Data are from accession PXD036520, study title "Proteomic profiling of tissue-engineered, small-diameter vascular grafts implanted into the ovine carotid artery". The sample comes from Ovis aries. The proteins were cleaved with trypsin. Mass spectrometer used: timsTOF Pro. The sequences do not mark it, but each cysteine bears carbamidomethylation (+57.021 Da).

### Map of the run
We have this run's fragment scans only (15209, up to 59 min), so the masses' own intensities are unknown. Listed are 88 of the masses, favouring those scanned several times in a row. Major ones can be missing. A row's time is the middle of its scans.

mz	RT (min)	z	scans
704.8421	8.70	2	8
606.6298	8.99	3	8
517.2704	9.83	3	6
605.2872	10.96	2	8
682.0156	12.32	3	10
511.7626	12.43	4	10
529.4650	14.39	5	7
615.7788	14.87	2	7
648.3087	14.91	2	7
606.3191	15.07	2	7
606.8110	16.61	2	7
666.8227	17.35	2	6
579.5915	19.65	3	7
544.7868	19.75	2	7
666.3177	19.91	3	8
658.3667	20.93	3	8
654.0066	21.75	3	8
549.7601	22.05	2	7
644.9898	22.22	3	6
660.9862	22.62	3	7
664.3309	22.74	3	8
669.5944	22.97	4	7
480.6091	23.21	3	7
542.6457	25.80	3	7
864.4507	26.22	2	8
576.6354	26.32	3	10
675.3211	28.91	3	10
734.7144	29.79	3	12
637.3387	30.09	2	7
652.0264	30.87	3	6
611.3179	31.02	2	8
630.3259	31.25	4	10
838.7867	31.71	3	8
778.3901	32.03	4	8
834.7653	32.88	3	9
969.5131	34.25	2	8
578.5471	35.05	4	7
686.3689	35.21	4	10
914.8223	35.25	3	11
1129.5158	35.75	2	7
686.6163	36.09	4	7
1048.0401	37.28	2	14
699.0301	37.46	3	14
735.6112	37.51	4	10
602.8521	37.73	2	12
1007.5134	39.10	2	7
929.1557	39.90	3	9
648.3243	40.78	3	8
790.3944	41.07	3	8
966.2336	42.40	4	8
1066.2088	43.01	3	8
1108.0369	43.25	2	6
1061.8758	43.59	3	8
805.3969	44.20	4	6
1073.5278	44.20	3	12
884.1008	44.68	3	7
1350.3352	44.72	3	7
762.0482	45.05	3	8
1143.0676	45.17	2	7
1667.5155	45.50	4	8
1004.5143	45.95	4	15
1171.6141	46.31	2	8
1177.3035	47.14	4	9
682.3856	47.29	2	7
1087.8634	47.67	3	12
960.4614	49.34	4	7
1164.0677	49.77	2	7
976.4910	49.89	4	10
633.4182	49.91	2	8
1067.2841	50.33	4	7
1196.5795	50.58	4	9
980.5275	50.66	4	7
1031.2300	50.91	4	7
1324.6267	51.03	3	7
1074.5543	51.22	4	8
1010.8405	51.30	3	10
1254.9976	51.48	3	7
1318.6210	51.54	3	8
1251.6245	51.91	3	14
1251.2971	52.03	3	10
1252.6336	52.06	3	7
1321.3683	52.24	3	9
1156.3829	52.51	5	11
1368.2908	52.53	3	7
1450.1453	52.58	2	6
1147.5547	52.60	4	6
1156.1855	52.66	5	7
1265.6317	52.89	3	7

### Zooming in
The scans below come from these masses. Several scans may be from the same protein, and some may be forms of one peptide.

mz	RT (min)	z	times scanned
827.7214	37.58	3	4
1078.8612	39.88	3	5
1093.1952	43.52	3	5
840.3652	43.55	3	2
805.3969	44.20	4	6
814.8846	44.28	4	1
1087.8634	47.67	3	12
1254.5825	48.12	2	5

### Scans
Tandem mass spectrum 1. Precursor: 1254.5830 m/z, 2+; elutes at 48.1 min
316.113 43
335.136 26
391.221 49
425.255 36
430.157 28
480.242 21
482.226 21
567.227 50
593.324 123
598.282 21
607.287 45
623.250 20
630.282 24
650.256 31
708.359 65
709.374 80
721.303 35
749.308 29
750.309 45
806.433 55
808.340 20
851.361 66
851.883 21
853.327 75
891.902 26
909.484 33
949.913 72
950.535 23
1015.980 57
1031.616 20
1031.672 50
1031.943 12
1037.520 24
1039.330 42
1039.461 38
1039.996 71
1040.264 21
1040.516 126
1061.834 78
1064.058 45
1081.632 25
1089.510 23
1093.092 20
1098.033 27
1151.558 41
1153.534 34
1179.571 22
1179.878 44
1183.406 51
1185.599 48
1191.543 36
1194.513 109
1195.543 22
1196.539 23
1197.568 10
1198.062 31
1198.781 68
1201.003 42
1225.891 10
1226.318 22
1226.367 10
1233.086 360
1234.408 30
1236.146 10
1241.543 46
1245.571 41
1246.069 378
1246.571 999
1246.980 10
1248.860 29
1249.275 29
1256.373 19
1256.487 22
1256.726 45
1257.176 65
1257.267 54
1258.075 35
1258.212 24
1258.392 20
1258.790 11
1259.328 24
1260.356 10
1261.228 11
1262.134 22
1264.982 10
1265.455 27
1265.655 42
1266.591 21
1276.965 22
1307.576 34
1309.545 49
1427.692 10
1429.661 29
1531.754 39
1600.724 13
Top candidate: [Carbamyl]-AAEDYGVTKTDMFQTVDLFEGK
Confidence: 35%
Protein: Transgelin (JEQ12_005955, A0A6P3EA80), if the peptide is right
Peaks accounted for: 316.11 -> internal-AED | 430.16 -> b4 | 480.24 -> y4 | 593.32 -> y5 | 708.36 -> y6 | 749.31 -> b7 | 851.36 -> b15(2+) | 891.90 -> b16-H2O(2+) | 949.91 -> b17-NH3(2+) | 1040.00 -> y18(2+) | 1153.53 -> y20-NH3(2+) | 1194.51 -> b11 | 1197.57 -> y21(2+) | 1245.57 -> precursor-H2O(2+) | 1246.07 -> precursor-NH3(2+) | 1246.57 -> precursor-NH3(2+)+i | 1307.58 -> b12-H2O | 1429.66 -> y12 | 1600.72 -> b14

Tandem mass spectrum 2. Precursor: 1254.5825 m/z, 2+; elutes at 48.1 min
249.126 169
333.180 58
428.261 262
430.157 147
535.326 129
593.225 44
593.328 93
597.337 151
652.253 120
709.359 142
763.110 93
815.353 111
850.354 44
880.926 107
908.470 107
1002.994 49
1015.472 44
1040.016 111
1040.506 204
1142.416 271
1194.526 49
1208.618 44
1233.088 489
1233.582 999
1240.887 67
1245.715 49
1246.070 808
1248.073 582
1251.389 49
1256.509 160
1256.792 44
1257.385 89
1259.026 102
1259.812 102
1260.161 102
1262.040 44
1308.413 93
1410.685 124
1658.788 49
Top candidate: [Carbamyl]-AAEDYGVTKTDMFQTVDLFEGK
Confidence: 30%
Protein: Transgelin (JEQ12_005955, A0A6P3EA80), if the peptide is right
Peaks accounted for: 333.18 -> y3 | 430.16 -> b4 | 593.23 -> b5 | 593.33 -> y5 | 850.35 -> b8 | 908.47 -> y8 | 1040.02 -> y18(2+) | 1194.53 -> b11 | 1246.07 -> precursor-NH3(2+) | 1658.79 -> y14

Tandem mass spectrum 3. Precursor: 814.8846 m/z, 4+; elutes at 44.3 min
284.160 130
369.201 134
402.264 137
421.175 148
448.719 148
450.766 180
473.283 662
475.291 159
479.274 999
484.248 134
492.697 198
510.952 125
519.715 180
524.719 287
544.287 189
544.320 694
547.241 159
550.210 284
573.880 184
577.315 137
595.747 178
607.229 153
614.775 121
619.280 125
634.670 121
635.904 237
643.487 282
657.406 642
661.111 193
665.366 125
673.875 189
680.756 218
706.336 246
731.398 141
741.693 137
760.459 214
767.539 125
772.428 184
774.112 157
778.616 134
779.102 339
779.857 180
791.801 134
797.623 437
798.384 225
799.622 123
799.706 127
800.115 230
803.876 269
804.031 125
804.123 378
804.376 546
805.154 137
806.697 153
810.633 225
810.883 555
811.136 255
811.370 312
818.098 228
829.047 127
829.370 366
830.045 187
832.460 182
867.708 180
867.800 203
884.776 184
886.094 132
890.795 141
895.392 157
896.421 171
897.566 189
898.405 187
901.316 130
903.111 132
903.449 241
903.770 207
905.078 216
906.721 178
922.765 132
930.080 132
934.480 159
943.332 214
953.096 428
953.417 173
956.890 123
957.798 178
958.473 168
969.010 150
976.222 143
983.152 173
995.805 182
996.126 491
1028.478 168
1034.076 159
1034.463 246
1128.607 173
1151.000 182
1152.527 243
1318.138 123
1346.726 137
Top candidate: AAEDYGVTKTDMFQTVDLFEGKDLAAVQR with a calcium ion in place of two protons (+37.947 Da); the site is not settled
Confidence: 40%
Protein: Transgelin (JEQ12_005955, A0A6P3EA80), if the peptide is right
Peaks accounted for: 450.77 -> y8(2+) | 473.28 -> y4 | 479.27 -> y9(2+) | 544.32 -> y5 | 550.21 -> b5 | 607.23 -> b6 | 657.41 -> y6 | 665.37 -> y12-NH3(2+) | 673.88 -> y12(2+) | 731.40 -> y13(2+) | 772.43 -> y7 | 810.63 -> precursor-NH3(4+) | 810.88 -> precursor-NH3(4+)+i | 811.14 -> precursor-NH3(4+)+2i | 829.05 -> b22(3+) | 903.11 -> y24(3+) | 903.45 -> y24(3+)+i | 905.08 -> b24(3+) | 969.01 -> y17(2+) | 995.81 -> y26(3+) | 1152.53 -> y20-H2O(2+) | 1346.73 -> y12

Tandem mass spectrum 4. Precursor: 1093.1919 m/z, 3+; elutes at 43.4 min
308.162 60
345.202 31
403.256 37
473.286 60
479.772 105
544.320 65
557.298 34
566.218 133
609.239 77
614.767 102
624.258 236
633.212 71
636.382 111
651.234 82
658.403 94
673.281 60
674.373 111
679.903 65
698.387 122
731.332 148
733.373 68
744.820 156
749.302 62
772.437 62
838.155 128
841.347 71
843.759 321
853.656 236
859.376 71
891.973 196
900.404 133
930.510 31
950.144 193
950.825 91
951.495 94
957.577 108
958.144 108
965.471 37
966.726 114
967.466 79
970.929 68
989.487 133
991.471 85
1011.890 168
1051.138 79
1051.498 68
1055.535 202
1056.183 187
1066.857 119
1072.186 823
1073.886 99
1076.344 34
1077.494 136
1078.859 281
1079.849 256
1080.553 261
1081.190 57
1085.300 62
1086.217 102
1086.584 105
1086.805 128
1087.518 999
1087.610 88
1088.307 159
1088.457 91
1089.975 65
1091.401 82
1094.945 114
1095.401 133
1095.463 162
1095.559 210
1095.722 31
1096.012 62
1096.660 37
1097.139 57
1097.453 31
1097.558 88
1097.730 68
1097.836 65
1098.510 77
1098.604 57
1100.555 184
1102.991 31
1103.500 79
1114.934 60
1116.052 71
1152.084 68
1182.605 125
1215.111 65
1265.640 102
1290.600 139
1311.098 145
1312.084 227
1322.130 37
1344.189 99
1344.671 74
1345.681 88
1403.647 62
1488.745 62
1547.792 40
Top candidate: unidentified

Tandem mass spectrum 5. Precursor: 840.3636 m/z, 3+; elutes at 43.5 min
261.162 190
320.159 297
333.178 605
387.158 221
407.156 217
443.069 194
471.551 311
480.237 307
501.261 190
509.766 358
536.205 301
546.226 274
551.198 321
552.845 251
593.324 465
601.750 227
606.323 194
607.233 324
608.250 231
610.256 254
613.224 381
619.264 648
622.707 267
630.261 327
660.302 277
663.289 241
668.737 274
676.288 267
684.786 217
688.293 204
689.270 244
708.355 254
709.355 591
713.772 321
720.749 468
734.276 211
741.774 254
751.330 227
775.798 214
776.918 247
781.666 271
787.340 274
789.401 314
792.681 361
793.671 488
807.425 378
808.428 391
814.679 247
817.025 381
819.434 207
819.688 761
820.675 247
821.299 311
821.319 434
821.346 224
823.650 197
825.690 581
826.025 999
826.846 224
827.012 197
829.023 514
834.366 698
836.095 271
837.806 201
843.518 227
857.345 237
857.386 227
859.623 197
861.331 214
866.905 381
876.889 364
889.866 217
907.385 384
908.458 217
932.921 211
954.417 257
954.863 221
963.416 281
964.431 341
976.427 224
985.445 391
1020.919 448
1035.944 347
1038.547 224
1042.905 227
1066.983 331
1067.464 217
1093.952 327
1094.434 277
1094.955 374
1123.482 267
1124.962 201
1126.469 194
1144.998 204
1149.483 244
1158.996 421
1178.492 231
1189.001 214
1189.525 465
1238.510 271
Top candidate: AAEDYGVTKTDM[Oxidation]FQTVDLFEGK with a calcium ion in place of two protons (+37.947 Da) (unlocalised)
Confidence: 40%
Protein: Transgelin (JEQ12_005955, A0A6P3EA80), if the peptide is right
Peaks accounted for: 320.16 -> internal-YGV | 333.18 -> y3 | 387.16 -> b4 | 480.24 -> y4 | 509.77 -> y9-H2O(2+) | 593.32 -> y5 | 607.23 -> b6 | 688.29 -> b7-H2O | 708.36 -> y6 | 789.40 -> y7-H2O | 807.43 -> y7 | 808.43 -> y7+i | 834.37 -> precursor-H2O(3+) | 908.46 -> y8 | 976.43 -> y17-H2O(2+) | 985.45 -> y17(2+) | 1066.98 -> y18(2+) | 1093.95 -> b19(2+) | 1149.48 -> b20-H2O(2+) | 1178.49 -> b21-NH3(2+) | 1189.00 -> y20(2+)

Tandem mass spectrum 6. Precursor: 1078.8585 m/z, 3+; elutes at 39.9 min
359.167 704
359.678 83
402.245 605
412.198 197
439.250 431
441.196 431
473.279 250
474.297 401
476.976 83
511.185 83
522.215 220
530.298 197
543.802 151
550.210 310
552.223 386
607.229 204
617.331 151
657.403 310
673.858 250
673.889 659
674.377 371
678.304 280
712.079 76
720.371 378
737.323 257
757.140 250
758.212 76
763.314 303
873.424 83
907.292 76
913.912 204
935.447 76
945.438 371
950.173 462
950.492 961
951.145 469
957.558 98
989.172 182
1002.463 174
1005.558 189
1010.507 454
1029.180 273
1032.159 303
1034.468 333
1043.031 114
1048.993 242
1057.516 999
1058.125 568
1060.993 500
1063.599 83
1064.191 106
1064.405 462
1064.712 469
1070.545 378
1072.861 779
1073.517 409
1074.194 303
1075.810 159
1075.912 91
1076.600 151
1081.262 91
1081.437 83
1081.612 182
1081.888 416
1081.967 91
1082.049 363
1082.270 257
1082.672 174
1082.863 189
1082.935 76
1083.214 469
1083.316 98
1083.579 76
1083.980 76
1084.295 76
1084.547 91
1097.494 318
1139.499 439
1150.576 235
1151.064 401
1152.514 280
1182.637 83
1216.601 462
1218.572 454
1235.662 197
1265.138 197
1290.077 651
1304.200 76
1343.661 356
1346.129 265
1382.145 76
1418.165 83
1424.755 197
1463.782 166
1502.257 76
Top candidate: AAEDYGVTKTDM[Oxidation]FQTVDLFEGKDLAAVQR
Confidence: 90%
Protein: Transgelin (JEQ12_005955, A0A6P3EA80)
Peaks accounted for: 402.25 -> y3 | 473.28 -> y4 | 522.22 -> a5 | 543.80 -> y10(2+) | 550.21 -> b5 | 607.23 -> b6 | 617.33 -> y11(2+) | 657.40 -> y6 | 935.45 -> b9 | 957.56 -> y9 | 1072.86 -> precursor-H2O(3+) | 1139.50 -> b20(2+) | 1150.58 -> y20(2+) | 1265.14 -> y22(2+) | 1346.13 -> b24(2+)

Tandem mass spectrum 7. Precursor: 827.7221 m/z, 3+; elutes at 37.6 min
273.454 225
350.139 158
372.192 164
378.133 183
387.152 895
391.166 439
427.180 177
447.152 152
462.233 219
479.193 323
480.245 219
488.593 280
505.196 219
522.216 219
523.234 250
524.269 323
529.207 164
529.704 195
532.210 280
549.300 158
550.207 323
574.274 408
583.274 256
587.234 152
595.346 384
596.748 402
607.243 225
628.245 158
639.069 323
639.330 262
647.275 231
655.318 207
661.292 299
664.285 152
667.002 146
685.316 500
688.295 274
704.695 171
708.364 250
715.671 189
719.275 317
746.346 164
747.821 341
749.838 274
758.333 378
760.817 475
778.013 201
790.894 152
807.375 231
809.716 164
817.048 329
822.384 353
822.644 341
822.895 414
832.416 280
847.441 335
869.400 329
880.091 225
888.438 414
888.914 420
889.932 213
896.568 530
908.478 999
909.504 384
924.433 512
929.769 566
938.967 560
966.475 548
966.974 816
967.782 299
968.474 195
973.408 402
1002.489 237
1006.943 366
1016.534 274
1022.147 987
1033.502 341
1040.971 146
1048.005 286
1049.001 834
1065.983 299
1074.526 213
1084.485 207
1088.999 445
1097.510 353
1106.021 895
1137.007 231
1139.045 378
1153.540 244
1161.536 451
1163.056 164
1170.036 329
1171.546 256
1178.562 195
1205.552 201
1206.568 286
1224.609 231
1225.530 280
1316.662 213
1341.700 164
Relative to scan 6, the neutral mass is about 753.41 Da lighter. Recurring here: that scan's b5 and b6. Shifted by that mass, divided by the ion's charge: scan 6's y22(2+) to 888.44 (y15(2+) here).
Top candidate: AAEDYGVTKTDM[Oxidation]FQTVDLFEGK
Confidence: 90%
Protein: Transgelin (JEQ12_005955, A0A6P3EA80)
Peaks accounted for: 387.15 -> b4 | 462.23 -> y4-H2O | 480.25 -> y4 | 522.22 -> a5 | 532.21 -> b5-H2O | 550.21 -> b5 | 607.24 -> b6 | 688.30 -> b7-H2O | 708.36 -> y6 | 888.44 -> y15(2+) | 908.48 -> y8 | 966.48 -> y17(2+) | 966.97 -> y17(2+)+i | 1048.01 -> y18(2+) | 1065.98 -> b19-H2O(2+) | 1161.54 -> y20-NH3(2+) | 1170.04 -> y20(2+) | 1205.55 -> y21(2+)

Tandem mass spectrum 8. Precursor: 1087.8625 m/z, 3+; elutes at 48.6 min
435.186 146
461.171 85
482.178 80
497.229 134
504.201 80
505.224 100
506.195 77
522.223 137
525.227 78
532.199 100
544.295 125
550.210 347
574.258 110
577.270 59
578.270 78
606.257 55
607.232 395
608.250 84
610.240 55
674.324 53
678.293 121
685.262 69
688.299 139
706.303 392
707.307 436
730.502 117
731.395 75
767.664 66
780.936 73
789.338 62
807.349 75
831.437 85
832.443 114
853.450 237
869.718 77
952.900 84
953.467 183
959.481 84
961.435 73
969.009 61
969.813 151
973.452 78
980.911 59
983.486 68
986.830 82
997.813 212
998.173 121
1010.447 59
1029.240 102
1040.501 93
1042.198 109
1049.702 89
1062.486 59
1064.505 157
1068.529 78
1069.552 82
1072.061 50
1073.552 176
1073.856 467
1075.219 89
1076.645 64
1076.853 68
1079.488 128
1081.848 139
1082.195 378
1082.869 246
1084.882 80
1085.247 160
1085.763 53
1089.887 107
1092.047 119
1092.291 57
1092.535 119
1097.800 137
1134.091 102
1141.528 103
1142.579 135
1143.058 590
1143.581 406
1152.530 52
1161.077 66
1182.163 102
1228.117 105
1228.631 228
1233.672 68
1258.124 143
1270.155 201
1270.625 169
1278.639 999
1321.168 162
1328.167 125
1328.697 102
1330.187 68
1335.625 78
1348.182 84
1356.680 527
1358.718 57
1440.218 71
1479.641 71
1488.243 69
Top candidate: AAEDYGVTK[Carbamyl]TDMFQTVDLFEGKDLAAVQR
Confidence: 40%
Protein: Transgelin (JEQ12_005955, A0A6P3EA80), if the peptide is right
Peaks accounted for: 435.19 -> internal-DYGV | 532.20 -> b5-H2O | 550.21 -> b5 | 607.23 -> b6 | 688.30 -> b7-H2O | 706.30 -> b7 | 731.40 -> y13(2+) | 780.94 -> y14(2+) | 789.34 -> b8-H2O | 807.35 -> b8 | 831.44 -> y15(2+) | 961.44 -> b9-NH3 | 969.01 -> y17(2+) | 1040.50 -> y27(3+) | 1062.49 -> b10-NH3 | 1069.55 -> y10-NH3 | 1079.49 -> b10 | 1081.85 -> precursor-H2O(3+) | 1082.20 -> precursor-NH3(3+) | 1092.05 -> y19(2+) | 1142.58 -> y20(2+) | 1228.12 -> y21(2+) | 1233.67 -> y11 | 1278.64 -> y22(2+) | 1328.17 -> y23(2+) | 1348.18 -> y24-NH3(2+) | 1356.68 -> y24(2+)

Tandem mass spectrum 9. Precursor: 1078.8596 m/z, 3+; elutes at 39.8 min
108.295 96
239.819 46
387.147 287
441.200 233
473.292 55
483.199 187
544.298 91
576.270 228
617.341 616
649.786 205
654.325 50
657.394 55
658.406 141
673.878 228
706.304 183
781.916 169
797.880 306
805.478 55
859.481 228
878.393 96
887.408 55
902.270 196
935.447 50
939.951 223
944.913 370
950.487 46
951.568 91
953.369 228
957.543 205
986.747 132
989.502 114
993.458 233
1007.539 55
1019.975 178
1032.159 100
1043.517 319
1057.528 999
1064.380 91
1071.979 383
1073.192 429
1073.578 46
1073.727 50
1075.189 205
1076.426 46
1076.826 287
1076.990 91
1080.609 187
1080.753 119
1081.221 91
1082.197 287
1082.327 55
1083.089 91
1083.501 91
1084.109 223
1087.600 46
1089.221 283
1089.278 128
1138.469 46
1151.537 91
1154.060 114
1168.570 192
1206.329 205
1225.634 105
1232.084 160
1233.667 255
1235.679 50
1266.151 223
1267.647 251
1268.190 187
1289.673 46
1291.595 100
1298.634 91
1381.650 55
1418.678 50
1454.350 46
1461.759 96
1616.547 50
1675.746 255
The same precursor as scan 6 and at about the same time. The peaks in common include scan 6's b9, y6, y9 and y11(2+).
Top candidate: AAEDYGVTKTDM[Oxidation]FQTVDLFEGKDLAAVQR
Confidence: 90%
Protein: Transgelin (JEQ12_005955, A0A6P3EA80)
Peaks accounted for: 387.15 -> b4 | 473.29 -> y4 | 576.27 -> b11(2+) | 617.34 -> y11(2+) | 649.79 -> b12(2+) | 657.39 -> y6 | 673.88 -> y12(2+) | 706.30 -> b7 | 878.39 -> b16-H2O(2+) | 887.41 -> b16(2+) | 935.45 -> b9 | 944.91 -> b17(2+) | 957.54 -> y9 | 1057.53 -> precursor-CH4SO(3+) | 1073.19 -> precursor-NH3(3+) | 1151.54 -> b11 | 1232.08 -> b22(2+) | 1233.67 -> y11 | 1381.65 -> b25(2+) | 1461.76 -> y13

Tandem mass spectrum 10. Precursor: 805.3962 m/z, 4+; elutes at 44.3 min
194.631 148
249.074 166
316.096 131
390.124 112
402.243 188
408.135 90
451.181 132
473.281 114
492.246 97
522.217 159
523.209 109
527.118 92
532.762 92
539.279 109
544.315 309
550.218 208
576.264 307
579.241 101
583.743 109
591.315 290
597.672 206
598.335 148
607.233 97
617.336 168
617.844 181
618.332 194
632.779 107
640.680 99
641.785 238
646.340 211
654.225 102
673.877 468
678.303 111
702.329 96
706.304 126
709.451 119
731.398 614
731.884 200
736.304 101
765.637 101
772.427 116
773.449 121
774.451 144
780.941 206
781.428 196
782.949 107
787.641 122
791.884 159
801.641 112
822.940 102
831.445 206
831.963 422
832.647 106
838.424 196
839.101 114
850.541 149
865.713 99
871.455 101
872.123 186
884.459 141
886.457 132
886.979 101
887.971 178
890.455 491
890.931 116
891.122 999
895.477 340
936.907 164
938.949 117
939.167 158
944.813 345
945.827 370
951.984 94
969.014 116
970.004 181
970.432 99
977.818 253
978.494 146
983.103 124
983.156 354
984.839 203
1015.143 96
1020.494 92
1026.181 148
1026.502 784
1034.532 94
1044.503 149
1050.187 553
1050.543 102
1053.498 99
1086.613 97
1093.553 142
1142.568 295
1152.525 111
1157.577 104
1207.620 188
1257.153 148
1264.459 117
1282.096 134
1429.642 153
Against scan 6, this peptide measures about 16.00 Da lighter. Recurring here: scan 6's b5, b6, y3, y4 and y11(2+). Moved by the same mass, divided by the ion's charge: scan 6's y20(2+) to 1142.57, y22(2+) to 1257.15.
Top candidate: AAEDYGVTKTDMFQTVDLFEGKDLAAVQR
Confidence: 99%
Protein: Transgelin (JEQ12_005955, A0A6P3EA80)
Peaks accounted for: 402.24 -> y3 | 473.28 -> y4 | 522.22 -> a5 | 544.32 -> y5 | 550.22 -> b5 | 576.26 -> b11(2+) | 579.24 -> a6 | 607.23 -> b6 | 617.34 -> y11(2+) | 632.78 -> b12-H2O(2+) | 641.79 -> b12(2+) | 646.34 -> y17(3+) | 673.88 -> y12(2+) | 706.30 -> b7 | 731.40 -> y13(2+) | 772.43 -> y7 | 787.64 -> y28(4+) | 822.94 -> y15-NH3(2+) | 831.45 -> y15(2+) | 838.42 -> y22(3+) | 871.46 -> y23(3+) | 886.46 -> y16-H2O(2+) | 886.98 -> y16-NH3(2+) | 890.46 -> y24(3+) | 895.48 -> y16(2+) | 936.91 -> b17(2+) | 944.81 -> y25(3+) | 969.01 -> y17(2+) | 983.16 -> y26(3+) | 1026.18 -> y27(3+) | 1034.53 -> y18(2+) | 1142.57 -> y20(2+) | 1257.15 -> y22(2+) | 1429.64 -> b13

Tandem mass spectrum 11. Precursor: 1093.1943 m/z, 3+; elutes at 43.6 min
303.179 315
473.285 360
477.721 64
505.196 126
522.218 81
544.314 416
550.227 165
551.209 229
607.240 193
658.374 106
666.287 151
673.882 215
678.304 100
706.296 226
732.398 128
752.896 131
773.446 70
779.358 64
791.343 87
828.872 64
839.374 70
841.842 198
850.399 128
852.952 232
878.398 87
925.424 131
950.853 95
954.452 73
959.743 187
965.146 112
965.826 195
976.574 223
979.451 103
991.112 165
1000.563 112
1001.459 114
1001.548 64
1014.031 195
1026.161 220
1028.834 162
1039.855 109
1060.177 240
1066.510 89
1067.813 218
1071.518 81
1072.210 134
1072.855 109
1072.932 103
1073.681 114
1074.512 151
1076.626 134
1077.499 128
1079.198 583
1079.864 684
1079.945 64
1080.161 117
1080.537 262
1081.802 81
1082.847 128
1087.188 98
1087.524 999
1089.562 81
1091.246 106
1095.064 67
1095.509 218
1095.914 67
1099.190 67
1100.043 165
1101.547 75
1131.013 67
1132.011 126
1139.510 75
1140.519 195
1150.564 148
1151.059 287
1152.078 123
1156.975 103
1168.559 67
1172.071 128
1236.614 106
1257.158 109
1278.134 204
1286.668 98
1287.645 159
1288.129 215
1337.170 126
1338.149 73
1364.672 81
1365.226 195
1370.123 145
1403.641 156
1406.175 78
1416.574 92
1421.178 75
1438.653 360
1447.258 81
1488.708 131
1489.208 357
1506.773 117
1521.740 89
Top candidate: AAEDYGVTK[Carbamyl]TDM[Oxidation]FQTVDLFEGKDLAAVQR
Confidence: 30%
Protein: Transgelin (JEQ12_005955, A0A6P3EA80), if the peptide is right
Peaks accounted for: 303.18 -> y2 | 473.29 -> y4 | 544.31 -> y5 | 607.24 -> b6 | 673.88 -> y12(2+) | 706.30 -> b7 | 1087.19 -> precursor-H2O(3+) | 1087.52 -> precursor-NH3(3+) | 1100.04 -> y19(2+) | 1150.56 -> y20(2+) | 1151.06 -> y20(2+)+i | 1278.13 -> y22-NH3(2+) | 1364.67 -> y24(2+) | 1438.65 -> b26(2+)

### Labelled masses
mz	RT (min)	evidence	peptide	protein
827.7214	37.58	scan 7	AAEDYGVTKTDM[Oxidation]FQTVDLFEGK	Transgelin (A0A6P3EA80)
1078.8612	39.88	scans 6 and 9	AAEDYGVTKTDM[Oxidation]FQTVDLFEGKDLAAVQR	Transgelin (A0A6P3EA80)
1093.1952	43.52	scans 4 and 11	AAEDYGVTK[Carbamyl]TDM[Oxidation]FQTVDLFEGKDLAAVQR (only a guess)	Transgelin (A0A6P3EA80), if the peptide is right
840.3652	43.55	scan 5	AAEDYGVTKTDM[Oxidation]FQTVDLFEGK plus a calcium ion in place of two protons (+37.947 Da), site not determined (only a guess)	Transgelin (A0A6P3EA80), if the peptide is right
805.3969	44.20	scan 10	AAEDYGVTKTDMFQTVDLFEGKDLAAVQR	Transgelin (A0A6P3EA80)
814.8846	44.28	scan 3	AAEDYGVTKTDMFQTVDLFEGKDLAAVQR with a calcium ion in place of two protons (+37.947 Da) (unlocalised) (only a guess)	Transgelin (A0A6P3EA80), if the peptide is right
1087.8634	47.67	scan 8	AAEDYGVTK[Carbamyl]TDMFQTVDLFEGKDLAAVQR (only a guess)	Transgelin (A0A6P3EA80), if the peptide is right
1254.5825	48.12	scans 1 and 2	[Carbamyl]-AAEDYGVTKTDMFQTVDLFEGK (only a guess)	Transgelin (A0A6P3EA80), if the peptide is right

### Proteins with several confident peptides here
- Scans 6, 7, 9 and 10: 2 peptides of Transgelin (JEQ12_005955, A0A6P3EA80). These scans cover residues 100-128 of its 201 residues. Scans 1, 2, 3, 5, 8 and 11 may belong here too.